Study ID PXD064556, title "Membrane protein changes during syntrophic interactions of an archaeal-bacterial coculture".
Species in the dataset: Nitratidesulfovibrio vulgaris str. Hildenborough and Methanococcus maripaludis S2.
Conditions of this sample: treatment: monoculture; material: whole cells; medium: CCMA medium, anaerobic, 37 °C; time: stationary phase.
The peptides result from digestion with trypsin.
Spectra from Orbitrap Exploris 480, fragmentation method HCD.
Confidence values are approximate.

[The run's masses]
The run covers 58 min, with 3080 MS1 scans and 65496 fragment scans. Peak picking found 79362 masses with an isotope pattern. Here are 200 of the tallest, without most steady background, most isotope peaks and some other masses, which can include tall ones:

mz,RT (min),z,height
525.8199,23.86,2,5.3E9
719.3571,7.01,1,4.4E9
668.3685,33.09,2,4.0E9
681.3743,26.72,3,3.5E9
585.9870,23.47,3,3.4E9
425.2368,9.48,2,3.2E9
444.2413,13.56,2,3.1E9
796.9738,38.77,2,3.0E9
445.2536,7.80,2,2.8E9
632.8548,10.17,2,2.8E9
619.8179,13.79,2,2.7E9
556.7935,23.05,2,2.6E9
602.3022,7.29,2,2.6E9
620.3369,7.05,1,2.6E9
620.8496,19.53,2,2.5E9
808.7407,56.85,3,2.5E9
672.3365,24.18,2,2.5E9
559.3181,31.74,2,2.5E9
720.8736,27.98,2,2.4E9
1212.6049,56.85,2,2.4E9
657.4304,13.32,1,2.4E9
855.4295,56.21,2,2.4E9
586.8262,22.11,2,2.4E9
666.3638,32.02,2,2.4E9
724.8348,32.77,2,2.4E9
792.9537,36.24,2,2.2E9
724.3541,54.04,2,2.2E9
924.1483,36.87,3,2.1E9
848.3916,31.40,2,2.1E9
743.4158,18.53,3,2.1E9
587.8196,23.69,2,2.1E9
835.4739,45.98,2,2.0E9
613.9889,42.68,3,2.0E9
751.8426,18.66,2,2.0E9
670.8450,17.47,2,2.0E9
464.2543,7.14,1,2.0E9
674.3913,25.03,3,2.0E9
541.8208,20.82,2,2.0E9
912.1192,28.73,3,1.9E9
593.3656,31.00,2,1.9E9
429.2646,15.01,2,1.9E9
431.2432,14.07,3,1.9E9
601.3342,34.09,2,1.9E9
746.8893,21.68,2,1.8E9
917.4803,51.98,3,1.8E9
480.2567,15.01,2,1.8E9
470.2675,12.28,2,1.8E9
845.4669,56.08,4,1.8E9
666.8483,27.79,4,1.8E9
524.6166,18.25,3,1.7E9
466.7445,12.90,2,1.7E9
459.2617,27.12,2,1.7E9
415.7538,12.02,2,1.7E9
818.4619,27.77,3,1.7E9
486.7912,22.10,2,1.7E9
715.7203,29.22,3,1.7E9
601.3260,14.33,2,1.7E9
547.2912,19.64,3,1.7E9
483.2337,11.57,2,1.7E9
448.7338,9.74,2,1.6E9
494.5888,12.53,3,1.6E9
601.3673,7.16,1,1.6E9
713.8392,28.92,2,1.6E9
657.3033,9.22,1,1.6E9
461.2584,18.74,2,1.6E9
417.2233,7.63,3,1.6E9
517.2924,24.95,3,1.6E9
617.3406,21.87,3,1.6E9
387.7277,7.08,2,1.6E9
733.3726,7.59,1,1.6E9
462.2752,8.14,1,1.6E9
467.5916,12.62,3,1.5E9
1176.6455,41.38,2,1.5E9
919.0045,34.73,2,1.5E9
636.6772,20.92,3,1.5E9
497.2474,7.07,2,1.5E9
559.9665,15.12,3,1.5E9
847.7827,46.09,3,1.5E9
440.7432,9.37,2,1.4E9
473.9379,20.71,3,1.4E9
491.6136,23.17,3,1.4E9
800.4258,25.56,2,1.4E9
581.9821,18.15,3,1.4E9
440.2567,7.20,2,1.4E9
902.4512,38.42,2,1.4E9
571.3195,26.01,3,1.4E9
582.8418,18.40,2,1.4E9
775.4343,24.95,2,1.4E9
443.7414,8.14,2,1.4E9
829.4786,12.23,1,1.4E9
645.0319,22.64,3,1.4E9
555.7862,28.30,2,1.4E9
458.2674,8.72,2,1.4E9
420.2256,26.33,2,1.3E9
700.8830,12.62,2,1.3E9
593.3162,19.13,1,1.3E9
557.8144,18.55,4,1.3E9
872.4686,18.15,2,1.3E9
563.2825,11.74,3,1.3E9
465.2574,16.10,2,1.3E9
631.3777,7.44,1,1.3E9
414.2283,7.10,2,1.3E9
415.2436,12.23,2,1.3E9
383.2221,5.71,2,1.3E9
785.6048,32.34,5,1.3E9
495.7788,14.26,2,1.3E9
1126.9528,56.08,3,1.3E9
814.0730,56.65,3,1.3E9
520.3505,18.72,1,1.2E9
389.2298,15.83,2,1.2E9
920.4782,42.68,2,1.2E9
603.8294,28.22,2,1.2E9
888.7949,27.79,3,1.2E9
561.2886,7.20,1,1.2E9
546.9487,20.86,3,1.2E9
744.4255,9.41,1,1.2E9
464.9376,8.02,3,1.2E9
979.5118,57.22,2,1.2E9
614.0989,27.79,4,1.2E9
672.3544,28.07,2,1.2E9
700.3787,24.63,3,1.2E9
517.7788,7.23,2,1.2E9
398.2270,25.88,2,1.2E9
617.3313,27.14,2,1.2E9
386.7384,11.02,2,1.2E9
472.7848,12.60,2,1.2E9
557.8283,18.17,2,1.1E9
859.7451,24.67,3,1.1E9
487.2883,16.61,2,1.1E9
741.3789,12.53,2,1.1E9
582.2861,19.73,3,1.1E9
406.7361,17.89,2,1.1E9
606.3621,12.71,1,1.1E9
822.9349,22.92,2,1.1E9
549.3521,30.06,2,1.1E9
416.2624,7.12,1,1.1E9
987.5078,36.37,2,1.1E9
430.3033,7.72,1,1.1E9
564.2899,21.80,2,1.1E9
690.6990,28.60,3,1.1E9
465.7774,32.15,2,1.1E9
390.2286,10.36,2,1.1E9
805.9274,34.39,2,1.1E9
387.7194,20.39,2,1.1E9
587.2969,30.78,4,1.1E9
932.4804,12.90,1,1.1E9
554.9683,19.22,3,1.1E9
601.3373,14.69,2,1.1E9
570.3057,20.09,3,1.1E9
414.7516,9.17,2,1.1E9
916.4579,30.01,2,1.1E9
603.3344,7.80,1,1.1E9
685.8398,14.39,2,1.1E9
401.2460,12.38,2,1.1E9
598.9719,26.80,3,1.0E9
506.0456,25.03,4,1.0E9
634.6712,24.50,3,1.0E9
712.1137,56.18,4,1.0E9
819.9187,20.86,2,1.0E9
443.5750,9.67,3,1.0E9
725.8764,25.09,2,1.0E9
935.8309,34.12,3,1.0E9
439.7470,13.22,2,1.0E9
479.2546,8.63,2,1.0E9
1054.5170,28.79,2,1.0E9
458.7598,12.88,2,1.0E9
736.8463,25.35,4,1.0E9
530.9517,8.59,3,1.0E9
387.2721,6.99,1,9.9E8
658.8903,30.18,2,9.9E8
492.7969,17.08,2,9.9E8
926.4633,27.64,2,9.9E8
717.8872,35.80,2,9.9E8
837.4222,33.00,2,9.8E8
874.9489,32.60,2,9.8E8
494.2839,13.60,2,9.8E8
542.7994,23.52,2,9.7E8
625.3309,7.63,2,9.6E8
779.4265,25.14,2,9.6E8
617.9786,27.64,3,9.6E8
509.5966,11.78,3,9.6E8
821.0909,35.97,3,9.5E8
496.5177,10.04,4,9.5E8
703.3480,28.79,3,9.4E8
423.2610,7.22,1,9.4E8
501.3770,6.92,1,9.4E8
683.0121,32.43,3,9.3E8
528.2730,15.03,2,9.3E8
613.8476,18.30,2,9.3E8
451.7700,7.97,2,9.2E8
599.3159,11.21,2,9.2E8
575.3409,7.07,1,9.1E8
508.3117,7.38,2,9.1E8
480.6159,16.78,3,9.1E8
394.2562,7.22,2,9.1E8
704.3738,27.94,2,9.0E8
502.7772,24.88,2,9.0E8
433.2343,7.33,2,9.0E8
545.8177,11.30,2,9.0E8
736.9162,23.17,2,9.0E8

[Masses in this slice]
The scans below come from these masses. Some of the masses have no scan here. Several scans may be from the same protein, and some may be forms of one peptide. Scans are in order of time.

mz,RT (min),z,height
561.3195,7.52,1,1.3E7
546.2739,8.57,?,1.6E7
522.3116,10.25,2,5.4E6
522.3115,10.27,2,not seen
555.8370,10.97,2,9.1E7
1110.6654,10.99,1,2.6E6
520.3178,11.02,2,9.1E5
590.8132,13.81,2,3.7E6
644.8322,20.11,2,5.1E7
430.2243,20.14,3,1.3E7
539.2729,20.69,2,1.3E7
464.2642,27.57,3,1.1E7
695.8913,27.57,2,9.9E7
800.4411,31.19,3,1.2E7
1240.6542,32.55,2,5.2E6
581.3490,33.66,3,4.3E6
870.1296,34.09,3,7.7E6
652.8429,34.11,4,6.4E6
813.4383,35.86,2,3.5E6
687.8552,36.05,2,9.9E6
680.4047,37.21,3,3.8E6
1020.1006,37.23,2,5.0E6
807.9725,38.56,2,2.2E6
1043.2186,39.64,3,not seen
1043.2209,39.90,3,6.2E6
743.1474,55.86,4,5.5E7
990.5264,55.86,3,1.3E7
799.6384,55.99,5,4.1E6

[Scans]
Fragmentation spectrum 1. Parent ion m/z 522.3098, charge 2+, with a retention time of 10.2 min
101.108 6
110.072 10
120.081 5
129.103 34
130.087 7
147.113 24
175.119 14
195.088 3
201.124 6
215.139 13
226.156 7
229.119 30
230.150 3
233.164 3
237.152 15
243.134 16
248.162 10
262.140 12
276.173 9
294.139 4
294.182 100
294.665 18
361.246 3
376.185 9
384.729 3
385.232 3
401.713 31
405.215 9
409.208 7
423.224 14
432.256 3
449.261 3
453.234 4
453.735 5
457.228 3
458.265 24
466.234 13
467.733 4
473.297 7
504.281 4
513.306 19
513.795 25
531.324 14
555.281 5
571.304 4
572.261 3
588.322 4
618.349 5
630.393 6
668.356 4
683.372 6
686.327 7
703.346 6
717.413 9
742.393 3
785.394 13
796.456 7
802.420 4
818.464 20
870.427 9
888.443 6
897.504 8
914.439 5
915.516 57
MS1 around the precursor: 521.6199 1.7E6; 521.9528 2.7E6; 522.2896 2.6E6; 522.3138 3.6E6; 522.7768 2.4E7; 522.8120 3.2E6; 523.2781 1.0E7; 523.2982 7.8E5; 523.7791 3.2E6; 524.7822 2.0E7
Putative IDs:
1) KPTVQELTK | 99%
Source protein: Histidinol dehydrogenase (hisD, P60862)
Matched peaks:
915.516 y8
129.103 y1-H2O
513.795 p-NH3 2+
147.113 y1
458.265 y8 2+
818.464 y7
513.306 p-H2O 2+
248.162 y2
717.413 y6
897.504 b8
796.456 b7
226.156 b2
130.087 y1-NH3
101.108 a1
683.372 b6
618.349 y5
555.281 int. PTVQE
361.246 y3
230.150 y2-H2O
449.261 b8 2+

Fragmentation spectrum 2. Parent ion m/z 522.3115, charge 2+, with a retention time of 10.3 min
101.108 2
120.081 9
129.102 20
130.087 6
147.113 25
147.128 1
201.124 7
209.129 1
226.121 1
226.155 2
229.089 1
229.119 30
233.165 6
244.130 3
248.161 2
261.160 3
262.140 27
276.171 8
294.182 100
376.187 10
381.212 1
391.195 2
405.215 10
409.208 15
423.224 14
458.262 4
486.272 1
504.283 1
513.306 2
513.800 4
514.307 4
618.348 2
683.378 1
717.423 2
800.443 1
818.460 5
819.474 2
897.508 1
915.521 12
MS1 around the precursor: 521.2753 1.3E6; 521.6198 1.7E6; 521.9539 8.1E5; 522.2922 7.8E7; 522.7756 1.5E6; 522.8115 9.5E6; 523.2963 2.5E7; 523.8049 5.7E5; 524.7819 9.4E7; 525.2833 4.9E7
The same precursor as scan 1 and at about the same time. Recurring here: scan 1's b8, y1, y2, y5, y6, y7, y8 and y8 2+.
Putative IDs:
1) KPTVQELTK | 99%
Source protein: Histidinol dehydrogenase (hisD, P60862)
Matched peaks:
147.113 y1
129.102 y1-H2O
915.521 y8
130.087 y1-NH3
818.460 y7
513.800 p-NH3 2+
458.262 y8 2+
101.108 a1
248.161 y2
226.155 b2
717.423 y6
618.348 y5
513.306 p-H2O 2+
209.129 b2-NH3
897.508 b8
683.378 b6
800.443 y7-H2O

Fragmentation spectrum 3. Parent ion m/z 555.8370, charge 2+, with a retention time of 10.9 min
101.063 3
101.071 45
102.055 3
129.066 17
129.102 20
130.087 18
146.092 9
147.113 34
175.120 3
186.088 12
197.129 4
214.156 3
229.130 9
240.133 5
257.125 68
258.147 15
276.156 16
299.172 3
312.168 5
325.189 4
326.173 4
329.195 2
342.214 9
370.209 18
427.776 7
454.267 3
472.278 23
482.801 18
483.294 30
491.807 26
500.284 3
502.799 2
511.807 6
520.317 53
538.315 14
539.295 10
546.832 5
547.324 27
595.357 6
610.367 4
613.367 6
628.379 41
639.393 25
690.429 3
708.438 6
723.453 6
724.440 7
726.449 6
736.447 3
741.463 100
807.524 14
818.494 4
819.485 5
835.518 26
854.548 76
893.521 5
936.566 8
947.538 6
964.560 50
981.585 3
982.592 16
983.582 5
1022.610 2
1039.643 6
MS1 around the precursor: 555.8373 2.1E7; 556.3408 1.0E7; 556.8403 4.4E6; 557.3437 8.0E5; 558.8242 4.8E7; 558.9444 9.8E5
Putative IDs:
1) AGQIIRPVEK | 99%
Source protein: Histidinol dehydrogenase (hisD, P60862)
Matched peaks:
741.463 y6
854.548 y7
257.125 b3
520.317 y9 2+
964.560 b9
101.071 a2
628.379 y5
147.113 y1
483.294 b5
547.324 p-NH3 2+
835.518 b8
491.807 y8 2+
639.393 b6
472.278 y4
129.102 y1-H2O
482.801 y8-H2O 2+
370.209 b4
130.087 y1-NH3
129.066 b2
276.156 y2
258.147 y2-H2O
807.524 a8
186.088 int. GQ
342.214 a4
229.130 a3
936.566 a9
427.776 y7 2+
724.440 y6-NH3
947.538 b9-NH3
723.453 y6-H2O
511.807 y9-NH3 2+
546.832 p-H2O 2+
610.367 y5-H2O
197.129 int. PV
818.494 b8-NH3
326.173 int. PVE
454.267 y4-H2O
299.172 int. GQI
102.055 Imm-E
736.447 b7
1022.610 y9-NH3

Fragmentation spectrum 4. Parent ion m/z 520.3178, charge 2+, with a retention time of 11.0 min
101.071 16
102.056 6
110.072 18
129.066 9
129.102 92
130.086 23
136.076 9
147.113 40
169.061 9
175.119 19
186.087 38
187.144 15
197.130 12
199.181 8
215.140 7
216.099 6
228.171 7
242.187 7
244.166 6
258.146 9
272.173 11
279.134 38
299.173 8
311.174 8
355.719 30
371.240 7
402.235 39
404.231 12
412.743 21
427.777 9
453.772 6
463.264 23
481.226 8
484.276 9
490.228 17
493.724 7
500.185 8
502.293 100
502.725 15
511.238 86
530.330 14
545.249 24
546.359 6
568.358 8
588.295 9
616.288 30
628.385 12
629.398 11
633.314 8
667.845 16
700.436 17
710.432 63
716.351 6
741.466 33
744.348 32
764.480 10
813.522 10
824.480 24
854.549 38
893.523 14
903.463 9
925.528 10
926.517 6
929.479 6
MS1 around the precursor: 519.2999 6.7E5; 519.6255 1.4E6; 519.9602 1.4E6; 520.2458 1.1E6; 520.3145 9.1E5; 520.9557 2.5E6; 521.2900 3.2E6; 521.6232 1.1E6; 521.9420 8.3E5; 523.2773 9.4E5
Relative to scan 3, this peptide measures about 71.04 Da lighter. Shared peaks include that scan's y1, y5, y6, y7 and y7 2+. Moved by the same mass: scan 3's b3 to 186.087 (b2 here), b4 to 299.173 (b3 here), b6 to 568.358 (b5 here), b8 to 764.480 (b7 here), b9 to 893.523 (b8 here).
Putative IDs:
1) GQIIRPVEK | 99%
Source protein: Histidinol dehydrogenase (hisD, P60862)
Matched peaks:
129.102 y1-H2O
147.113 y1
854.549 y7
186.087 b2
741.466 y6
130.086 y1-NH3
101.071 Imm-Q
893.523 b8
628.385 y5
764.480 b7
427.777 y7 2+
169.061 b2-NH3
258.146 y2-H2O
299.173 b3
568.358 b5
371.240 y6 2+
102.056 Imm-E

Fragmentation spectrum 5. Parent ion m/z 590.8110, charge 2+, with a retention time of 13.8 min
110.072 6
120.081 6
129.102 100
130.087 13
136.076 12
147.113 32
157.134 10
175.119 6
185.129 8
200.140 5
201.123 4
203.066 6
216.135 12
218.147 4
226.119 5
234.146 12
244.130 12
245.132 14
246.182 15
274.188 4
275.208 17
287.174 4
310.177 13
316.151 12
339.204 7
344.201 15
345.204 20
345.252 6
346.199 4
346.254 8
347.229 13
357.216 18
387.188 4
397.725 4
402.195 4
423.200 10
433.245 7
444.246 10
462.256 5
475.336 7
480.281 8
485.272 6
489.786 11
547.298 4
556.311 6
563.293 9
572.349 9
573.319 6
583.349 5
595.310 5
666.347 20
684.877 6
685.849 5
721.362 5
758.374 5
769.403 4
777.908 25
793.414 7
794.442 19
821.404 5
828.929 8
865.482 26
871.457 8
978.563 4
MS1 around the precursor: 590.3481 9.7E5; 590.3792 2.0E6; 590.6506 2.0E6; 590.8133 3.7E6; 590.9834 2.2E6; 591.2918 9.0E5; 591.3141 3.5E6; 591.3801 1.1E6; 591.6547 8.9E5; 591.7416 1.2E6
Putative IDs:
1) SDIAKADGIYK | 90%
Source protein: Histidinol dehydrogenase (hisD, P60862)
Matched peaks:
129.102 y1-H2O
147.113 y1
865.482 y8
666.347 y6
794.442 y7
130.087 y1-NH3
310.177 y2
136.076 Imm-Y
316.151 b3
489.786 y9 2+
480.281 y4
871.457 b9
433.245 y8 2+
203.066 b2
595.310 y5
758.374 b8
387.188 b4
397.725 y7 2+
547.298 y10 2+
978.563 y9

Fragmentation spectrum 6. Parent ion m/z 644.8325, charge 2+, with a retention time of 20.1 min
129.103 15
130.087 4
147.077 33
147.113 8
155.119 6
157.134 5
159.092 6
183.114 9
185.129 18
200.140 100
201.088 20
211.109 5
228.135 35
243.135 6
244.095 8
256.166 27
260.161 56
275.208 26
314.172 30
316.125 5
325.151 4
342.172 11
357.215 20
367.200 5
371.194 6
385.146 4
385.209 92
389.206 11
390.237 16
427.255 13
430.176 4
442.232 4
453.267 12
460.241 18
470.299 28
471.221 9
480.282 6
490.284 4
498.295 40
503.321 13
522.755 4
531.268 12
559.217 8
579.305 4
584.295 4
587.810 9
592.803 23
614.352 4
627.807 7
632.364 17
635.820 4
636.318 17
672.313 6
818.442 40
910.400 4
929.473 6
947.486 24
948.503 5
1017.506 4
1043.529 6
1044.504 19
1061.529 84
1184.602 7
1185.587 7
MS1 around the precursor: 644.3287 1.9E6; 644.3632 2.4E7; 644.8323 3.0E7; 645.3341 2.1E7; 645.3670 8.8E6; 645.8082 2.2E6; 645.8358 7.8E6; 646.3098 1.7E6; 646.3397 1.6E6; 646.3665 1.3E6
Putative IDs:
1) NLNEWEIDKK | 99%
Source protein: Histidinol dehydrogenase (hisD, P60862)
Matched peaks:
200.140 a2
1061.529 y8
818.442 y6
228.135 b2
275.208 y2
947.486 y7
357.215 int. IDK
1044.504 y8-NH3
632.364 y5
636.318 p-NH3 2+
390.237 y3
129.103 y1-H2O
503.321 y4
531.268 y8 2+
471.221 b4
587.810 y9 2+
244.095 int. NE
147.113 y1
559.217 int. NEWE
929.473 y7-H2O
159.092 Imm-W
243.135 int. EI
211.109 b2-NH3
614.352 y5-H2O
430.176 int. NEW
130.087 y1-NH3
325.151 b3-NH3
522.755 y8-NH3 2+

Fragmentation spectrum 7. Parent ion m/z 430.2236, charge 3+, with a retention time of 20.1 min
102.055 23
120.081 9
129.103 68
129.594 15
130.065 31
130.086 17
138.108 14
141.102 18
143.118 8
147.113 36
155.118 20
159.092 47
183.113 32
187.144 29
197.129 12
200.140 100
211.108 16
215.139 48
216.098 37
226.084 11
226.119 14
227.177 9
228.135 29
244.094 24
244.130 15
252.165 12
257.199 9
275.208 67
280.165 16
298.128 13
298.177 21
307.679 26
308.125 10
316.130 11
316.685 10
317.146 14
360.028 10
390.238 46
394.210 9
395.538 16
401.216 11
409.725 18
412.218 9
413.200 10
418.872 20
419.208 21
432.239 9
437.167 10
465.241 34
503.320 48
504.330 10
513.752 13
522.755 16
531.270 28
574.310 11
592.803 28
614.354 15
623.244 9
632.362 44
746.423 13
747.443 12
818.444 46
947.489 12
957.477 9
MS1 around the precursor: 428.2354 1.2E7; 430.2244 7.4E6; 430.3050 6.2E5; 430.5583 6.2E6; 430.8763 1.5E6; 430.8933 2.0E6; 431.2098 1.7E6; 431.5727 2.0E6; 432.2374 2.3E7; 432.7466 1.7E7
Same neutral mass as scan 6, in a different charge state and at about the same time. The peaks in common include scan 6's y1, y2, y3, y4, y5, y6, y7 and y8 2+.
Putative IDs:
1) NLNEWEIDKK | 99%
Source protein: Histidinol dehydrogenase (hisD, P60862)
Matched peaks:
200.140 a2
129.103 y1-H2O
275.208 y2
503.320 y4
159.092 Imm-W
818.444 y6
390.238 y3
632.362 y5
216.098 int. NE-CO
147.113 y1
465.241 y7-H2O 2+
228.135 b2
531.270 y8 2+
307.679 y5-H2O 2+
244.094 int. NE
102.055 Imm-E
409.725 y6 2+
130.086 y1-NH3
522.755 y8-NH3 2+
211.108 b2-NH3
244.130 int. DK
129.594 y2-NH3 2+
614.354 y5-H2O
138.108 y2 2+
252.165 y4 2+
947.489 y7
316.130 int. EW
226.084 int. NE-H2O
401.216 y6-NH3 2+
316.685 y5 2+
257.199 y2-H2O

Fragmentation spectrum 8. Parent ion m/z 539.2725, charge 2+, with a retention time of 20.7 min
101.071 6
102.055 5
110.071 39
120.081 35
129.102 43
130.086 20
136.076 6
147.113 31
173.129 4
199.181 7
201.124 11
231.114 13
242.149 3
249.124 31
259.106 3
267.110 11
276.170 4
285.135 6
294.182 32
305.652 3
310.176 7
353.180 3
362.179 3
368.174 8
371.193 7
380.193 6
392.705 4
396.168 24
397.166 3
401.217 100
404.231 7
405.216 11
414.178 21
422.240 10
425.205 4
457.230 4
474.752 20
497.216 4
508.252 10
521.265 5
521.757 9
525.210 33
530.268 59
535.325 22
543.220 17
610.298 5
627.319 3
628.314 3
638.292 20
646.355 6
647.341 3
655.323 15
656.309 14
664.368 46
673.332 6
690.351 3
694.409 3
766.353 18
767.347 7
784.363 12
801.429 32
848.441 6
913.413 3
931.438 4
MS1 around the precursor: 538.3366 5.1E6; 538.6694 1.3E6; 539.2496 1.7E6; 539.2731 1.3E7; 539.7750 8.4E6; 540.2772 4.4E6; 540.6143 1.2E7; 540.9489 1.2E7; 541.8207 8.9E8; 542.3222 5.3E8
Putative IDs:
1) EFHEIQFK | 99%
Source protein: Histidinol dehydrogenase (hisD, P60862)
Matched peaks:
401.217 y6 2+
530.268 p-H2O 2+
664.368 y5
129.102 y1-H2O
110.071 Imm-H
120.081 Imm-F
525.210 b4-H2O
801.429 y6
294.182 y2
147.113 y1
249.124 a2
396.168 b3-H2O
535.325 y4
414.178 b3
474.752 y7 2+
638.292 b5-H2O
130.086 y1-NH3
766.353 b6-H2O
543.220 b4
656.309 b5
784.363 b6
405.216 y3-NH3
267.110 int. HE
508.252 int. HEIQ
422.240 y3
404.231 y3-H2O
371.193 int. EIQ
646.355 y5-H2O
285.135 int. FH
101.071 Imm-Q
380.193 int. HEI
102.055 a1
276.170 y2-H2O
931.438 b7
392.705 y6-NH3 2+
647.341 y5-NH3
259.106 b2-H2O
628.314 a5
353.180 int. EIQ-H2O
242.149 int. IQ

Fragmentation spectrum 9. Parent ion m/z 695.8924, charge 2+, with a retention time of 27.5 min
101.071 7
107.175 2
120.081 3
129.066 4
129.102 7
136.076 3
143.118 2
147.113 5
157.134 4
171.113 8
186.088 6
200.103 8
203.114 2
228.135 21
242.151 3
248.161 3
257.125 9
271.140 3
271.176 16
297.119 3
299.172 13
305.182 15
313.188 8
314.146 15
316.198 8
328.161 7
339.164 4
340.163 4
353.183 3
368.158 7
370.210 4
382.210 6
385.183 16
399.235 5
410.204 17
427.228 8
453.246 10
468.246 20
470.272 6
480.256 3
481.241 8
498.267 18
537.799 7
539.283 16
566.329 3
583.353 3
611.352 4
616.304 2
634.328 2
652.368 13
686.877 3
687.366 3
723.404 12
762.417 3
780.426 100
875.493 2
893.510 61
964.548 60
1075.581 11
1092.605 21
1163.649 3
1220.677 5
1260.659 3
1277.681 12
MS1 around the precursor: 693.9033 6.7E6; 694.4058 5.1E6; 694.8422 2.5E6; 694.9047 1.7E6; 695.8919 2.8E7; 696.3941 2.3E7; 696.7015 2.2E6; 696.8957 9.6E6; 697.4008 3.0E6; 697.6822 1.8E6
Putative IDs:
1) IGGAQAIGALAYGTK | 99%
Source protein: Histidinol dehydrogenase (hisD, P60862)
Matched peaks:
780.426 y8
893.510 y9
964.548 y10
1092.605 y11
228.135 b3
468.246 y4
498.267 b6
410.204 b5-NH3
271.176 a4
539.283 y5
314.146 int. GGAQ
305.182 y3
299.172 b4
652.368 y6
723.404 y7
1277.681 y14
1075.581 y11-NH3
257.125 int. GAQ
427.228 b5
313.188 int. QAI
481.241 b6-NH3
200.103 int. AQ
171.113 b2
537.799 y11-H2O 2+
101.071 Imm-Q
129.102 y1-H2O
328.161 int. GAQA
470.272 a6
186.088 int. GGA
147.113 y1
399.235 a5
370.210 int. QAIG
611.352 b7
129.066 int. GA
1163.649 y12
1260.659 y14-NH3
480.256 b6-H2O
583.353 a7
762.417 y8-H2O
242.151 int. AIG
248.161 y2
271.140 int. AQA
686.877 p-H2O 2+
136.076 Imm-Y
143.118 a2
875.493 y9-H2O

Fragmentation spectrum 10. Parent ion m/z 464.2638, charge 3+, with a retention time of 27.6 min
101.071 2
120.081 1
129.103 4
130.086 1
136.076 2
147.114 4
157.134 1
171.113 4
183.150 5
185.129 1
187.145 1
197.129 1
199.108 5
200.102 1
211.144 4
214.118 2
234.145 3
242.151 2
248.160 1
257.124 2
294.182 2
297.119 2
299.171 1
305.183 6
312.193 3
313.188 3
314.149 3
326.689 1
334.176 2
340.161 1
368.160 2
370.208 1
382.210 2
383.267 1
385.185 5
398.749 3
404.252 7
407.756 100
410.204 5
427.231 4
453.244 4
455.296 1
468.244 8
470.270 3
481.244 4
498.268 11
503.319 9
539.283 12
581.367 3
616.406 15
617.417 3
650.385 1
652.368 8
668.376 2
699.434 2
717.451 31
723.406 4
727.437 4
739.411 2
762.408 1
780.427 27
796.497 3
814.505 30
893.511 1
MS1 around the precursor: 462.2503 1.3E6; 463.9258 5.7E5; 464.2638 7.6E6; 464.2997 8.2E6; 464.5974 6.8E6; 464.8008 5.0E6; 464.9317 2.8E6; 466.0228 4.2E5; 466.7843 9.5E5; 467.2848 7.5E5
Same neutral mass as scan 9, in a different charge state and at about the same time. The peaks in common include that scan's y2, y3, y4, y5, y6, y7, y8 and y9.
Putative IDs:
1) IGGAQAIGALAYGTK | 99%
Source protein: Histidinol dehydrogenase (hisD, P60862)
Matched peaks:
780.427 y8
539.283 y5
498.268 b6
468.244 y4
652.368 y6
305.183 y3
410.204 b5-NH3
427.231 b5
129.103 y1-H2O
723.406 y7
147.114 y1
481.244 b6-NH3
171.113 b2
313.188 int. QAI
470.270 a6
314.149 int. GGAQ
136.076 Imm-Y
242.151 int. AIG
668.376 b8
257.124 int. GAQ
739.411 b9
101.071 Imm-Q
370.208 int. QAIG
248.160 y2
130.086 y1-NH3
893.511 y9
299.171 b4
326.689 y6 2+
Likely interfering peptide: IPTLVGLSK/2 at m/z 464.30, with b2 211.144, y2 234.145, b3 312.193, y4 404.252, y5 503.319, b6 581.367, y6 616.406, y7 717.451, y8 814.505

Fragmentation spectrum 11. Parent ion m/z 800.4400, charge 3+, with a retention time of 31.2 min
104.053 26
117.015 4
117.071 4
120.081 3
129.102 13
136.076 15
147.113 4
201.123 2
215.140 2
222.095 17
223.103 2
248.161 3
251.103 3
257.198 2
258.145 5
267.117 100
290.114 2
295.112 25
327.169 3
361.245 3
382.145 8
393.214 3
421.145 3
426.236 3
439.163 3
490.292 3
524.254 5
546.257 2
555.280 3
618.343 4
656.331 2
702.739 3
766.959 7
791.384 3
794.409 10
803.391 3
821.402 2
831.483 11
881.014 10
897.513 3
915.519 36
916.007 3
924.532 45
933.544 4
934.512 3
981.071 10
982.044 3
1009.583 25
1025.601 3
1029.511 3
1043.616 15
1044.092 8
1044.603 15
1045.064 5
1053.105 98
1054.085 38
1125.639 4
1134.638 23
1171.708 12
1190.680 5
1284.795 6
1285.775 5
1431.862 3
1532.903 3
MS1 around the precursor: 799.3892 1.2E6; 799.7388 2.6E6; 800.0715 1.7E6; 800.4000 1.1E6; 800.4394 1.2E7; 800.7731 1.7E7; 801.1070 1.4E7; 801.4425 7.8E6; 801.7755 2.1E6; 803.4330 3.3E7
Compared with scan 2, this peptide measures about 1355.69 Da heavier. Shared peaks include scan 2's y1, y2, y5 and y8.
Putative IDs:
1) MYSGLSVETFIKKPTVQELTK | 99%
Source protein: Histidinol dehydrogenase (hisD, P60862)
Matched peaks:
267.117 a2
1053.105 y19 2+
924.532 y16 2+
915.519 y8
104.053 Imm-M
1009.583 y18 2+
295.112 b2
1134.638 y20 2+
136.076 Imm-Y
1043.616 y9
1044.603 y19-H2O 2+ isotope
129.102 y1-H2O
1171.708 y10
831.483 y14 2+
881.014 y15 2+
981.071 y17 2+
382.145 b3
1044.092 y19-H2O 2+
766.959 y13 2+
1284.795 y11
258.145 int. SGL
147.113 y1
618.343 y5
1125.639 y20-H2O 2+
361.245 y3
490.292 y4
248.161 y2
1431.862 y12
426.236 int. PTVQ
1532.903 y13
916.007 y16-NH3 2+
120.081 Imm-F
555.280 int. PTVQE
897.513 y8-H2O
1025.601 y9-H2O
251.103 int. YS
439.163 b4
215.140 int. LT
257.198 int. KK
201.123 int. LS

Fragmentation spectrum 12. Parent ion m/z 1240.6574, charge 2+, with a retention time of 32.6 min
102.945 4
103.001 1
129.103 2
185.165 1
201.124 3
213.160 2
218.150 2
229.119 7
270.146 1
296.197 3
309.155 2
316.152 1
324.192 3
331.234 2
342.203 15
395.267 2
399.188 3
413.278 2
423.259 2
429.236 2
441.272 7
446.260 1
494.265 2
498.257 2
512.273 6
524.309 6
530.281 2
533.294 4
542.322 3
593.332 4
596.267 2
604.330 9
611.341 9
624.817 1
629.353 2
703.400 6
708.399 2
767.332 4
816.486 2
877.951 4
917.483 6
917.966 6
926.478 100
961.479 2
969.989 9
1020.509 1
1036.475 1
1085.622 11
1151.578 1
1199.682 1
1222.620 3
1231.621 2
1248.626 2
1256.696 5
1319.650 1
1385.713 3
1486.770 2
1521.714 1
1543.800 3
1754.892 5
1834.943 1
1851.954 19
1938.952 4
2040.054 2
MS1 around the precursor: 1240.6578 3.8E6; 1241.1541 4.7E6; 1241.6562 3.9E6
Putative IDs:
1) EVIVTSPPNGTEGNPATLVASDIAK | 99%
Source protein: Histidinol dehydrogenase (hisD, P60862)
Matched peaks:
926.478 y19 2+
1851.954 y19
342.203 b3
1085.622 y11
969.989 y20 2+
604.330 y6
611.341 b6-H2O
229.119 b2
441.272 b4
917.966 y19-NH3 2+
917.483 y19-H2O 2+
703.400 y7
524.309 b5-H2O
1754.892 y18
1256.696 y13
533.294 y5
877.951 y18 2+
542.322 b5
201.124 a2
324.192 b3-H2O
1543.800 y16
1385.713 y14
816.486 y8
2040.054 y21
129.103 y1-H2O
1486.770 y15
213.160 int. VI
423.259 b4-H2O
429.236 y4-NH3
629.353 b6
331.234 y3
961.479 y20-NH3 2+
413.278 a4
218.150 y2
309.155 int. PPN
596.267 int. PPNGTE
708.399 b7-H2O
1834.943 y19-NH3
270.146 int. PAT
1020.509 y21 2+
185.165 int. VI-CO
316.152 int. SDI
446.260 y4

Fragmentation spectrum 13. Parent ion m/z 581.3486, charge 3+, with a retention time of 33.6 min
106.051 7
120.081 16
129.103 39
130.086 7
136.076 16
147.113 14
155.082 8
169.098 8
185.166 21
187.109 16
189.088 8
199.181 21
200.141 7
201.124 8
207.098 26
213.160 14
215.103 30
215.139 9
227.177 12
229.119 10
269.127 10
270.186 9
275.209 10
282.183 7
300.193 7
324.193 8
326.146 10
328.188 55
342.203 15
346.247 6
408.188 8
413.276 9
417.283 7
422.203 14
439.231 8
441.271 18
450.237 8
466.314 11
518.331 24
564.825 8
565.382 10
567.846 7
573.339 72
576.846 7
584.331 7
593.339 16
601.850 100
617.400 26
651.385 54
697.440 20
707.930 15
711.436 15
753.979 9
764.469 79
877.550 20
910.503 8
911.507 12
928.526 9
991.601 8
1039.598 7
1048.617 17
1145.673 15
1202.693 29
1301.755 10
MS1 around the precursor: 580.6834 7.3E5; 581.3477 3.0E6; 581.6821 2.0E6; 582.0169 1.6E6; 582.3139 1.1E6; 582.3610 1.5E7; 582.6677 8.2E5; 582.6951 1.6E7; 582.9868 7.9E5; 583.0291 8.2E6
Putative IDs:
1) VDIIVGPGNIFVTAAKK | 99%
Source protein: Histidinol dehydrogenase (hisD, P60862)
Matched peaks:
601.850 y12 2+
764.469 y7
573.339 y11 2+
328.188 b3
651.385 y13 2+
129.103 y1-H2O
215.103 b2
1202.693 y12
617.400 y6
518.331 y5
185.166 int. IV-CO
199.181 int. II-CO
877.550 y8
441.271 b4
1048.617 y10
187.109 a2
593.339 y12-NH3 2+
120.081 Imm-F
707.930 y14 2+
342.203 int. DII
1145.673 y11
147.113 y1
213.160 int. IV
227.177 int. II
326.146 int. GPGN
269.127 int. PGN
229.119 int. DI
1301.755 y13
275.209 y2
413.276 a4
201.124 int. VT
155.082 int. GP
991.601 y9
564.825 y11-NH3 2+
200.141 int. AK
130.086 y1-NH3
417.283 y4
300.193 a3
346.247 y3

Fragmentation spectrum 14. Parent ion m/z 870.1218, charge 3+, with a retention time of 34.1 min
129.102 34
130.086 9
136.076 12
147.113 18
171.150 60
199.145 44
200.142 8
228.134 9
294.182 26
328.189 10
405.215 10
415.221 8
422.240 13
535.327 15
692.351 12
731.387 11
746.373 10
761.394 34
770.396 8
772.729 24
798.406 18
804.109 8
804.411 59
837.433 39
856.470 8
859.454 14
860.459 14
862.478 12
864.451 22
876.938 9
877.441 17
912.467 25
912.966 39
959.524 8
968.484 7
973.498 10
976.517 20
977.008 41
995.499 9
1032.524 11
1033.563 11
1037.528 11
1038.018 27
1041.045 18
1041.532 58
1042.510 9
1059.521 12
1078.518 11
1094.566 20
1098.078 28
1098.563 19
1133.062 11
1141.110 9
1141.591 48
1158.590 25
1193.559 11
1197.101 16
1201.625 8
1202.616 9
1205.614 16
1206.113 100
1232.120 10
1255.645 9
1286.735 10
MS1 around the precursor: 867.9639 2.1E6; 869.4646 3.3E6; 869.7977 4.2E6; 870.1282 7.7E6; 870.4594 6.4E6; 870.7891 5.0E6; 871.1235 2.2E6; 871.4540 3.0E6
Relative to scan 8, the neutral mass is about 1530.81 Da heavier. The peaks in common include scan 8's y1, y2, y3 and y4.
Putative IDs:
1) VVESLEKAYENIREFHEIQFK | 99%
Source protein: Histidinol dehydrogenase (hisD, P60862)
Matched peaks:
171.150 a2
199.145 b2
912.966 y14 2+ isotope
129.102 y1-H2O
294.182 y2
912.467 y14 2+
864.451 p-NH3 3+
976.517 y15 2+
147.113 y1
1041.045 y16 2+
877.441 y13 2+ isotope
1205.614 y19 2+
1197.101 y19-NH3 2+
535.327 y4
422.240 y3
136.076 Imm-Y
1059.521 y8-H2O
1032.524 y16-NH3 2+
1037.528 b17 2+
328.189 b3
405.215 y3-NH3
130.086 y1-NH3
876.938 y13 2+
1141.110 y18 2+
415.221 b4
856.470 b8

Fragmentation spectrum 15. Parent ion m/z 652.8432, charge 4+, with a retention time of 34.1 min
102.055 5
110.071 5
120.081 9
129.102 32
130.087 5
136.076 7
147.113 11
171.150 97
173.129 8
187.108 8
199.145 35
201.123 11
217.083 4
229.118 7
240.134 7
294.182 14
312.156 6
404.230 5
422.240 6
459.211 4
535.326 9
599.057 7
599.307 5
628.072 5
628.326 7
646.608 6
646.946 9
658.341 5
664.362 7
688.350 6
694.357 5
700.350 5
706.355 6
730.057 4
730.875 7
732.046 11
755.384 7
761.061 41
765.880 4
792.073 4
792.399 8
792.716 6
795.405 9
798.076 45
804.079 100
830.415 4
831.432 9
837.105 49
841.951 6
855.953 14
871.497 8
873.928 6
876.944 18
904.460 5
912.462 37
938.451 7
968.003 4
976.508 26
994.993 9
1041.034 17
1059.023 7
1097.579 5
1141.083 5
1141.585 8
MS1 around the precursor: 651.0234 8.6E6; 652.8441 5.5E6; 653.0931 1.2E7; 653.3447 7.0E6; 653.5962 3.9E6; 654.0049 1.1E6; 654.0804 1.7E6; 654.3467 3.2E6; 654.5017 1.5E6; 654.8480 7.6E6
The same neutral mass as scan 14, at another charge and at about the same time. Shared peaks include that scan's y1, y2, y3, y4, y13 2+, y14 2+, y15 2+ and y16 2+.
Putative IDs:
1) VVESLEKAYENIREFHEIQFK | 99%
Source protein: Histidinol dehydrogenase (hisD, P60862)
Matched peaks:
804.079 y19 3+
171.150 a2
837.105 y20 3+
761.061 y18 3+
912.462 y14 2+
199.145 b2
129.102 y1-H2O
976.508 y15 2+
876.944 y13 2+
1041.034 y16 2+
294.182 y2
147.113 y1
201.123 int. SL
732.046 y17 3+
795.405 y12 2+
120.081 Imm-F
535.326 y4
173.129 int. SL-CO
1141.585 y18 2+ isotope
664.362 y5
229.118 int. VE
730.875 y11 2+
628.326 y20 4+ isotope
136.076 Imm-Y
688.350 b12 2+
422.240 y3
694.357 y16 3+
102.055 Imm-E
904.460 b15 2+
110.071 Imm-H
1141.083 y18 2+
404.230 y3-H2O
628.072 y20 4+
1097.579 y17 2+
130.087 y1-NH3
217.083 int. ES
968.003 y15-NH3 2+
459.211 int. ESLE

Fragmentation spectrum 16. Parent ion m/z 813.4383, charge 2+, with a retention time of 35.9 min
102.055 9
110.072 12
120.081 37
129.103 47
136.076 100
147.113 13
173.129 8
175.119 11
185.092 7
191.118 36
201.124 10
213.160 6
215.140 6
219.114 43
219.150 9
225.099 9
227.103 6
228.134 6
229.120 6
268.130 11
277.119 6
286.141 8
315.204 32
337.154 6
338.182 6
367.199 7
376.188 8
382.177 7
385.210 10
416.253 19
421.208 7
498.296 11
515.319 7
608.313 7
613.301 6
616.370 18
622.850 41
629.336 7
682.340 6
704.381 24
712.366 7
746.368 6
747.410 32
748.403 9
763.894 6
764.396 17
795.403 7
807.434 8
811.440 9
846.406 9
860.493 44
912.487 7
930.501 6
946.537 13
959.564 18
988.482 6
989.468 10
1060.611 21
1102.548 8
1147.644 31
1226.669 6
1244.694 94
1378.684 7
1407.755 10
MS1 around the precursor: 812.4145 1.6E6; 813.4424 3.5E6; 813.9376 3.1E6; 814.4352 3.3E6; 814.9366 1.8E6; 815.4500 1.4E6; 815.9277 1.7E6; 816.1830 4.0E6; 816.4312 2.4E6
Putative IDs:
1) AFYPSTVLMTVTPAK | 99%
Source protein: Histidinol dehydrogenase (hisD, P60862)
Matched peaks:
136.076 Imm-Y
1244.694 y12
129.103 y1-H2O
860.493 y8
219.114 b2
622.850 y12 2+
120.081 Imm-F
191.118 a2
747.410 y7
315.204 y3
1147.644 y11
704.381 y13 2+
1060.611 y10
416.253 y4
959.564 y9
616.370 y6
147.113 y1
498.296 y5-NH3
268.130 int. PST-H2O
385.210 int. PSTV
201.124 y2-NH3
1407.755 y13
286.141 int. PST
515.319 y5
185.092 int. PS
382.177 b3
629.336 int. PSTVLM
213.160 int. VL

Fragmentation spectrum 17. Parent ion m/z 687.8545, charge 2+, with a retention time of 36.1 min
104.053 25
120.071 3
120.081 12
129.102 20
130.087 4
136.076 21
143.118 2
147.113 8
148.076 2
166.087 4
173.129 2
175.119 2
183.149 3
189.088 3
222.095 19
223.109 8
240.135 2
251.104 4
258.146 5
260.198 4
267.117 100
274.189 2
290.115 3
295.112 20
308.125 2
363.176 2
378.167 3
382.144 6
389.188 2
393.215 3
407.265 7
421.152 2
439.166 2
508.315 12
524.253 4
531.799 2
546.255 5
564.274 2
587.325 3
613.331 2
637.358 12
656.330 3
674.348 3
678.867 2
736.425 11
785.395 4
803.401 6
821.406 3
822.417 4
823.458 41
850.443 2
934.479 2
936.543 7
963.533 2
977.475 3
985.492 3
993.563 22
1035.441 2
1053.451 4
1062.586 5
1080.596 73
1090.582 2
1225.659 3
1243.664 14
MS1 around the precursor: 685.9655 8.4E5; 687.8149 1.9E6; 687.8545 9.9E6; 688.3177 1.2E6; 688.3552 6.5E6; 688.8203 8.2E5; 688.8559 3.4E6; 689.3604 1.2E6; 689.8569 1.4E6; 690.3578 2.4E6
Compared with scan 11, the neutral mass is about 1024.60 Da lighter. Recurring here: scan 11's b2, b3, b4 and y1. Shifted by that mass: scan 11's y11 to 260.198 (y2 here), y12 to 407.265 (y3 here).
Putative IDs:
1) MYSGLSVETFIK | 99%
Source protein: Histidinol dehydrogenase (hisD, P60862)
Matched peaks:
267.117 a2
1080.596 y10
823.458 y7
104.053 Imm-M
993.563 y9
136.076 Imm-Y
295.112 b2
129.102 y1-H2O
1243.664 y11
637.358 y5
508.315 y4
120.081 Imm-F
736.425 y6
223.109 int. YS-CO
147.113 y1
407.265 y3
936.543 y8
382.144 b3
258.146 int. SGL
1062.586 y10-H2O
130.087 y1-NH3
251.104 int. YS
260.198 y2
1225.659 y11-H2O
290.115 int. YSG-H2O
378.167 int. ETF
308.125 int. YSG
421.152 b4-H2O
531.799 y10-H2O 2+
613.331 y11-H2O 2+
240.135 int. SGL-H2O
439.166 b4

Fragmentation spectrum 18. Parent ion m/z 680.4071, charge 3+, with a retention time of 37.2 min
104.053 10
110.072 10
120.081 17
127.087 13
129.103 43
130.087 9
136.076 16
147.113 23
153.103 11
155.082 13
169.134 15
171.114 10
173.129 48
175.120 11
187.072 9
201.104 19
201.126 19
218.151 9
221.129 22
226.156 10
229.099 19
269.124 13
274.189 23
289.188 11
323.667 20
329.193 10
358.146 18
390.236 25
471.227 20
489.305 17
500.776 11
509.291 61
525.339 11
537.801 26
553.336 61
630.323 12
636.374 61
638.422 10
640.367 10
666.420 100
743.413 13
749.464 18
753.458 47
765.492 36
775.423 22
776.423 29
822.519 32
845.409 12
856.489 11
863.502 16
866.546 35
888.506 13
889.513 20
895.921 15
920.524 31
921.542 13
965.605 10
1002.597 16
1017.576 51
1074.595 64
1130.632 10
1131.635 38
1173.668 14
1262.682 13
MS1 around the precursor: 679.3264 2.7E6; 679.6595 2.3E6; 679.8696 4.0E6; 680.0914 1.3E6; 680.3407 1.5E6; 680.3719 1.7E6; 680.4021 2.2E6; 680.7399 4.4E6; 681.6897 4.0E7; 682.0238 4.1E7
Putative IDs:
1) SIPKVDIIVGPGNIFVTAAK | 99%
Source protein: Histidinol dehydrogenase (hisD, P60862)
Matched peaks:
666.420 int. PKVDII
1074.595 y11
509.291 y10 2+
636.374 y6
553.336 int. PKVDI
1017.576 y10
173.129 a2
753.458 b7
129.103 y1-H2O
866.546 b8
920.524 y9
537.801 y11 2+
390.236 y4
147.113 y1
201.126 b2
749.464 y7
489.305 y5
120.081 Imm-F
863.502 y8
1173.668 y12
127.087 int. GP-CO
155.082 int. GP
269.124 int. PGN
500.776 y10-NH3 2+
525.339 b5
289.188 y3
226.156 int. PK
640.367 b6
965.605 b9
218.151 y2
130.087 y1-NH3

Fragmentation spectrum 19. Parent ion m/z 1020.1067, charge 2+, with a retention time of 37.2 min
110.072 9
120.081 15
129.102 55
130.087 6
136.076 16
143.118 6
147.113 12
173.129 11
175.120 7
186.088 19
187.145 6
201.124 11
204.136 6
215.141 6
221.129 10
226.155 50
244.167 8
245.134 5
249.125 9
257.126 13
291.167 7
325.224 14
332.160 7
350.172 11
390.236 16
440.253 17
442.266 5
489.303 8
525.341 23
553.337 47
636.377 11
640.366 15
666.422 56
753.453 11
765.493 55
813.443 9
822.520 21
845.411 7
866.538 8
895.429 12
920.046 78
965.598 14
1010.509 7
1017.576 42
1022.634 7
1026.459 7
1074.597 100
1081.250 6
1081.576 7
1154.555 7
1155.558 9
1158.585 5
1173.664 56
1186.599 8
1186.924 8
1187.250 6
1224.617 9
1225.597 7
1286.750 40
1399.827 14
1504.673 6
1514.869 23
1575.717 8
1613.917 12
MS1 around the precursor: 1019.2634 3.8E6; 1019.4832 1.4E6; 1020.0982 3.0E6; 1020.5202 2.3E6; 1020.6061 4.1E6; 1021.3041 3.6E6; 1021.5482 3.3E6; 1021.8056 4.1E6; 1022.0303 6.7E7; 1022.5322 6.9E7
Same neutral mass as scan 18, in a different charge state and at about the same time. Shared peaks include that scan's b9, y1, y4, y5, y6, y10, y11 and y12.
Putative IDs:
1) SIPKVDIIVGPGNIFVTAAK | 99%
Source protein: Histidinol dehydrogenase (hisD, P60862)
Matched peaks:
1074.597 y11
920.046 y18 2+
1173.664 y12
666.422 int. PKVDII
129.102 y1-H2O
226.155 int. PK
553.337 int. PKVDI
1017.576 y10
1286.750 y13
1514.869 y15
525.341 b5
440.253 int. PKVD
390.236 y4
120.081 Imm-F
640.366 b6
965.598 b9
1399.827 y14
325.224 int. PKV
1613.917 y16
147.113 y1
753.453 b7
173.129 a2
201.124 b2
636.377 y6
866.538 b8
489.303 y5
1022.634 b10
130.087 y1-NH3

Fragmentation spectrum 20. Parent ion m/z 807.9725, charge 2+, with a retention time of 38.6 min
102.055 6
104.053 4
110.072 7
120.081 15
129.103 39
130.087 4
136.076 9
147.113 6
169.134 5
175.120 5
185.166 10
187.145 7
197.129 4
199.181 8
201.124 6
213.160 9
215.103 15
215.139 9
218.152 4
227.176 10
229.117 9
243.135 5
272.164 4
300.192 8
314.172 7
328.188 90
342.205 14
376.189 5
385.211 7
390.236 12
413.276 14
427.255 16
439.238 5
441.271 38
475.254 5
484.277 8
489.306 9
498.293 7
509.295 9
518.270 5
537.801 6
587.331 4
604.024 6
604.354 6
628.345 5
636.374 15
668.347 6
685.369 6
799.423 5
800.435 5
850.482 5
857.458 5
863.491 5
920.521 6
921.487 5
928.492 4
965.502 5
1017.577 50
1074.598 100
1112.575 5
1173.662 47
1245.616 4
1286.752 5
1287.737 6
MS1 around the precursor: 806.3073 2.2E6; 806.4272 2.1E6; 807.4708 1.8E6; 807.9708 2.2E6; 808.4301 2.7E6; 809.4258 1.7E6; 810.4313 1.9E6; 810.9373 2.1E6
Putative IDs:
1) VDIIVGPGNIFVTAAK via the M+1 peak | 99%
Source protein: Histidinol dehydrogenase (hisD, P60862)
Matched peaks:
1074.598 y11
328.188 b3
1017.577 y10
1173.662 y12
129.103 y1-H2O
441.271 b4
636.374 y6
120.081 Imm-F
215.103 b2
413.276 a4
342.205 int. DII
390.236 y4
227.176 int. II
185.166 int. IV-CO
213.160 int. IV
509.295 y10 2+
489.306 y5
229.117 int. DI
199.181 int. II-CO
300.192 a3
920.521 y9
537.801 y11 2+
147.113 y1
201.124 y2-NH3
1286.752 y13
628.345 int. PGNIFV
272.164 y3-NH3
130.087 y1-NH3
587.331 y12 2+
218.152 y2

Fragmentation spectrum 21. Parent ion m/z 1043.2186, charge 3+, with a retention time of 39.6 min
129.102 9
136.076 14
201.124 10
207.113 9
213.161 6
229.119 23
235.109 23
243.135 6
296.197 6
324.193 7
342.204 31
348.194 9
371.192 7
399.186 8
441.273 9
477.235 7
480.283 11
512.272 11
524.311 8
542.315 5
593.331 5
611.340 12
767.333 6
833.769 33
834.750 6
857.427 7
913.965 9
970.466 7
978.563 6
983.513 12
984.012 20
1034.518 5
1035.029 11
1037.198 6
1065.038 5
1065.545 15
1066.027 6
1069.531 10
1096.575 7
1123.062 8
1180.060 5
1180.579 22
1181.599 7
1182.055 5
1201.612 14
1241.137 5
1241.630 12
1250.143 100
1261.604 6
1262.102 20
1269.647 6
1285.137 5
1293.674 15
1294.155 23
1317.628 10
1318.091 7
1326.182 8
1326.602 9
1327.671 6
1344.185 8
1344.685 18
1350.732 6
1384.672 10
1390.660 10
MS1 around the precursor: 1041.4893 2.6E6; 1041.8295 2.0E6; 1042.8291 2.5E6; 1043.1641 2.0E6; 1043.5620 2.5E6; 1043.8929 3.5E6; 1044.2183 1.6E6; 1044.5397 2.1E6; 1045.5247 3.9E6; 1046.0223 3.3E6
Relative to scan 12, this peptide measures about 647.33 Da heavier. Recurring here: that scan's b2, b3, b4 and b5. Moved by the same mass, divided by the ion's charge: that scan's y3 to 978.563 (y9 here), y7 to 1350.732 (y13 here), y18 2+ to 1201.612 (y24 2+ here), y19 2+ to 1250.143 (y25 2+ here), y21 2+ to 1344.185 (y27 2+ here).
Putative IDs:
1) EVIVTSPPNGTEGNPATLVASDIAKADGIYK | 90%
Source protein: Histidinol dehydrogenase (hisD, P60862)
Matched peaks:
1250.143 y25 2+
342.204 b3
229.119 b2
1344.685 b28-NH3 2+
1201.612 y24 2+
136.076 Imm-Y
611.340 b6-H2O
1241.630 y25-NH3 2+
480.283 y4
201.124 a2
129.102 y1-H2O
441.273 b4
1344.185 y27 2+
524.311 b5-H2O
324.193 b3-H2O
1350.732 y13
978.563 y9
213.161 int. VI
1285.137 y26-NH3 2+
1241.137 y25-H2O 2+
542.315 b5

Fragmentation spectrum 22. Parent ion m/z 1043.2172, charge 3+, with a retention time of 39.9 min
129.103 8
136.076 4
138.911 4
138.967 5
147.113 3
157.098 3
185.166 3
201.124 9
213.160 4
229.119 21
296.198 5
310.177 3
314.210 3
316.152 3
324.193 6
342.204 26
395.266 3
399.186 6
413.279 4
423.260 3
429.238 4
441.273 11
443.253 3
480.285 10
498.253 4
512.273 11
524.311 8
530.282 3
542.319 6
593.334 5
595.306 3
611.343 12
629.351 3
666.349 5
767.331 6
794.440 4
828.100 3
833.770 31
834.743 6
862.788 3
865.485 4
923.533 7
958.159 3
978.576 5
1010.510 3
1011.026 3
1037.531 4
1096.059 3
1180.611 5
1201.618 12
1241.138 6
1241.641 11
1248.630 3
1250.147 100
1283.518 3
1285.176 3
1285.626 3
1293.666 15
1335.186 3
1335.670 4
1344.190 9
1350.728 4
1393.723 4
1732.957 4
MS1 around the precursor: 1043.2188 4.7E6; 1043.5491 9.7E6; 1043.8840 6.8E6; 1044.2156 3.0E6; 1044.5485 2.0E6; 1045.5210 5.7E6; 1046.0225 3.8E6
The same precursor as scan 21 and at about the same time. Recurring here: that scan's b4, b5, y4, y9, y13, y24 2+, y25 2+ and y27 2+.
Putative IDs:
1) EVIVTSPPNGTEGNPATLVASDIAKADGIYK | 99%
Source protein: Histidinol dehydrogenase (hisD, P60862)
Matched peaks:
1250.147 y25 2+
342.204 b3
229.119 b2
1293.666 y26 2+
1201.618 y24 2+
611.343 b6-H2O
1241.641 y25-NH3 2+
441.273 b4
480.285 y4
1344.190 y27 2+
201.124 a2
129.103 y1-H2O
524.311 b5-H2O
1241.138 y25-H2O 2+
542.319 b5
324.193 b3-H2O
1180.611 y11
666.349 y6
978.576 y9
413.279 a4
1350.728 y13
213.160 int. VI
865.485 y8
1037.531 p-NH3 3+
794.440 y7
1335.670 y27-NH3 2+
1732.957 y17
136.076 Imm-Y
1393.723 y28 2+
185.166 int. VI-CO
1335.186 y27-H2O 2+
1096.059 y22 2+
314.210 a3
310.177 y2
595.306 y5
629.351 b6
423.260 y3
147.113 y1
316.152 int. SDI

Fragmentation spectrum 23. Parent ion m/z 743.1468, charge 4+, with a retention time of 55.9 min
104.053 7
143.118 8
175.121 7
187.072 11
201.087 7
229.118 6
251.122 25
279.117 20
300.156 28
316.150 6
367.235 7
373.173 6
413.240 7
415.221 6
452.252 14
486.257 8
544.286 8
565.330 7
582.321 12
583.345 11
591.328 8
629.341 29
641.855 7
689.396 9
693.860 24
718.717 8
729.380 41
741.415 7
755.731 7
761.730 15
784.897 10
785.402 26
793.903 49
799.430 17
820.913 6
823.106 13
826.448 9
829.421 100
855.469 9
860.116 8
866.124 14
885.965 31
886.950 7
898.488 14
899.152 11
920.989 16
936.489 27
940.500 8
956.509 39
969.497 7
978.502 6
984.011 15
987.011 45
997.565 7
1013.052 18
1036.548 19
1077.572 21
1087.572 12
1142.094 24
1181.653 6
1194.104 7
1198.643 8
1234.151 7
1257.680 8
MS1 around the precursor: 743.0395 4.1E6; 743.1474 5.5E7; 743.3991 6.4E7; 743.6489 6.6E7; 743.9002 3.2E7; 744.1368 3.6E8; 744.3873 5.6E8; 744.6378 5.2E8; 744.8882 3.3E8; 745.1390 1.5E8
Putative IDs:
1) EGLLGISDIVTTLAEAEGLFNHSEAVKR | 99%
Source protein: Histidinol dehydrogenase (hisD, P60862)
Matched peaks:
829.421 y15 2+
793.903 y14 2+
987.011 y18 2+
729.380 y13 2+
885.965 y16 2+
629.341 y11 2+
300.156 b3
936.489 y17 2+
785.402 b8
693.860 y12 2+
1142.094 y21-NH3 2+
1036.548 y19 2+
452.252 b5-H2O
898.488 b9
1087.572 y9
187.072 b2
583.345 b6
784.897 y14-H2O 2+
826.448 y7
689.396 y6
544.286 y9 2+
940.500 y8
1257.680 y11
565.330 b6-H2O
201.087 int. AE
1194.104 y22 2+
997.565 b10
413.240 b4
175.121 y1
316.150 int. ISD
1181.653 b12-H2O
415.221 int. SDIV
978.502 y18-NH3 2+
229.118 int. DI
373.173 int. GISD
820.913 y15-NH3 2+

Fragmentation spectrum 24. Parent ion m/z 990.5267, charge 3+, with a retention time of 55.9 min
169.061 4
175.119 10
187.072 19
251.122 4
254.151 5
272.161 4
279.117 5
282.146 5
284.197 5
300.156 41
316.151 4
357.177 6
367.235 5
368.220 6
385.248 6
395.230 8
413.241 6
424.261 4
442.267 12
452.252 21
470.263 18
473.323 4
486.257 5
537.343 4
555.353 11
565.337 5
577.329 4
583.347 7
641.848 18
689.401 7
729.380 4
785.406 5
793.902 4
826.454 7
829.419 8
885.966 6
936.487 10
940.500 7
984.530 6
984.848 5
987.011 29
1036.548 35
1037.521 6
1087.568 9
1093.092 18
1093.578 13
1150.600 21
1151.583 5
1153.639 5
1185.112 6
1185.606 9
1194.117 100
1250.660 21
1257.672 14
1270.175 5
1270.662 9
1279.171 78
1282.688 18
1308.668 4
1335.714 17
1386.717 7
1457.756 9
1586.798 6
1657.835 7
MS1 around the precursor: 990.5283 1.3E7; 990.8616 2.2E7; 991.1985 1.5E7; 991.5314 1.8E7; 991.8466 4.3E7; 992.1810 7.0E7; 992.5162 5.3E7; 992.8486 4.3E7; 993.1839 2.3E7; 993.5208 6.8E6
The same neutral mass as scan 23, in a different charge state and at about the same time. The peaks in common include that scan's y13 2+, y14 2+, y15 2+, y16 2+, y17 2+, y18 2+, y19 2+ and y22 2+.
Putative IDs:
1) EGLLGISDIVTTLAEAEGLFNHSEAVKR | 99%
Source protein: Histidinol dehydrogenase (hisD, P60862)
Matched peaks:
1194.117 y22 2+
1279.171 y24 2+
300.156 b3
1036.548 y19 2+
987.011 y18 2+
452.252 b5-H2O
1150.600 y21 2+
1250.660 y23 2+
187.072 b2
1093.092 y20 2+
470.263 b5
1335.714 y25 2+
1257.672 y11
442.267 a5
555.353 a6
936.487 y17 2+
175.119 y1
1087.568 y9
1185.606 y22-NH3 2+
1457.756 y13
1270.662 y24-NH3 2+
829.419 y15 2+
395.230 b4-H2O
1657.835 y15
1386.717 y12
826.454 y7
583.347 b6
689.401 y6
940.500 y8
1586.798 y14
385.248 a4
885.966 y16 2+
413.241 b4
1185.112 y22-H2O 2+
984.530 p-H2O 3+
284.197 int. GLL
565.337 b6-H2O
282.146 b3-H2O
984.848 p-NH3 3+
785.406 b8
1270.175 y24-H2O 2+
793.902 y14 2+
272.161 a3
729.380 y13 2+
473.323 y4
169.061 b2-H2O
316.151 int. ISD

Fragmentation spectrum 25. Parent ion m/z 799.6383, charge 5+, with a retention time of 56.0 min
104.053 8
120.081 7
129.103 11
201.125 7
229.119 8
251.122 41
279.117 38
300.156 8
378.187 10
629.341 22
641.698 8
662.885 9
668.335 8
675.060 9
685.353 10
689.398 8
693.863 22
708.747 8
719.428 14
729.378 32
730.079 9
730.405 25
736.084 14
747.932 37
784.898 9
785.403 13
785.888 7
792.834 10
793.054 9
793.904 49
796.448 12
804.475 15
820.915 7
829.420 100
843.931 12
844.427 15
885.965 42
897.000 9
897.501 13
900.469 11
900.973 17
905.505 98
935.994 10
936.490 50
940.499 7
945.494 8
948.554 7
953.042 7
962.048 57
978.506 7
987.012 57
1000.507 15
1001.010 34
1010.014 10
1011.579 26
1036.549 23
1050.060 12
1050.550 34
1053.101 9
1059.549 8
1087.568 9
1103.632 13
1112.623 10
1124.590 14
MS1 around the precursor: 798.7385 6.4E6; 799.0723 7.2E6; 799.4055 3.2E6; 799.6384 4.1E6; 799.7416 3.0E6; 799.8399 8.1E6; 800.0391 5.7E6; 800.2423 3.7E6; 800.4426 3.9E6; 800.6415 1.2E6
Relative to scan 24, this peptide measures about 1024.60 Da heavier. The peaks in common include scan 24's y9, y13 2+, y14 2+, y15 2+, y16 2+, y17 2+, y18 2+ and y19 2+.
Putative IDs:
1) KPTVQELTKEGLLGISDIVTTLAEAEGLFNHSEAVKR | 99%
Source protein: Histidinol dehydrogenase (hisD, P60862)
Matched peaks:
829.420 y15 2+
905.505 b17 2+
962.048 b18 2+
987.012 y18 2+
936.490 y17 2+
793.904 y14 2+
885.965 y16 2+
747.932 b14 2+
729.378 y13 2+
1011.579 b19 2+
1036.549 y19 2+
629.341 y11 2+
693.863 y12 2+
804.475 b15 2+
719.428 b13 2+
897.501 b8
1103.632 b21-H2O 2+
785.403 y14-H2O 2+ isotope
1112.623 b21 2+
685.353 y12-NH3 2+
1087.568 y9
784.898 y14-H2O 2+
897.000 b17-NH3 2+
1053.101 b20-H2O 2+
662.885 b12 2+
229.119 int. DI
689.398 y6
300.156 int. EGL
641.698 b18 3+
820.915 y15-NH3 2+
978.506 y18-NH3 2+
940.499 y8
120.081 Imm-F
201.125 int. TV
953.042 b18-H2O 2+

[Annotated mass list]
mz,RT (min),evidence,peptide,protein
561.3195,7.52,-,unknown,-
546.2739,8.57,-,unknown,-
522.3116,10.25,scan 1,KPTVQELTK,hisD
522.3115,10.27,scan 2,KPTVQELTK,hisD
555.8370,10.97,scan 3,AGQIIRPVEK,hisD
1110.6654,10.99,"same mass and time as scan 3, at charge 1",AGQIIRPVEK,hisD
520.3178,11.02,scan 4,GQIIRPVEK,hisD
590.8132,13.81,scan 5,SDIAKADGIYK,hisD
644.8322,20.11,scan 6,NLNEWEIDKK,hisD
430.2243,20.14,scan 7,NLNEWEIDKK,hisD
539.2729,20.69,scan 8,EFHEIQFK,hisD
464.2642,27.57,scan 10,IGGAQAIGALAYGTK,hisD
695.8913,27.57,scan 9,IGGAQAIGALAYGTK,hisD
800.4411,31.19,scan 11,MYSGLSVETFIKKPTVQELTK,hisD
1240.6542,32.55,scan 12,EVIVTSPPNGTEGNPATLVASDIAK,hisD
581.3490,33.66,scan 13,VDIIVGPGNIFVTAAKK,hisD
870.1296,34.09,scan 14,VVESLEKAYENIREFHEIQFK,hisD
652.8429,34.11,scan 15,VVESLEKAYENIREFHEIQFK,hisD
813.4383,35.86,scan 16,AFYPSTVLMTVTPAK,hisD
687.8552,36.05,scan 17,MYSGLSVETFIK,hisD
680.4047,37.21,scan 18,SIPKVDIIVGPGNIFVTAAK,hisD
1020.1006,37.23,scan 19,SIPKVDIIVGPGNIFVTAAK,hisD
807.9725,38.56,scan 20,VDIIVGPGNIFVTAAK via the M+1 peak,hisD
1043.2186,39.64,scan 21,EVIVTSPPNGTEGNPATLVASDIAKADGIYK,hisD
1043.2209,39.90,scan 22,EVIVTSPPNGTEGNPATLVASDIAKADGIYK,hisD
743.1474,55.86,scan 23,EGLLGISDIVTTLAEAEGLFNHSEAVKR,hisD
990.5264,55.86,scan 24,EGLLGISDIVTTLAEAEGLFNHSEAVKR,hisD
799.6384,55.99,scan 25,KPTVQELTKEGLLGISDIVTTLAEAEGLFNHSEAVKR,hisD

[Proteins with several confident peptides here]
- Scans 1, 2, 3, 4, 5, 6, 7, 8, 9, 10, 11, 12, 13, 14, 15, 16, 17, 18, 19, 20, 21, 22, 23, 24 and 25: 18 peptides of Histidinol dehydrogenase (hisD, P60862). These scans cover residues 80-110, 114-123, 133-147, 153-219 and 373-421 of its 424 residues.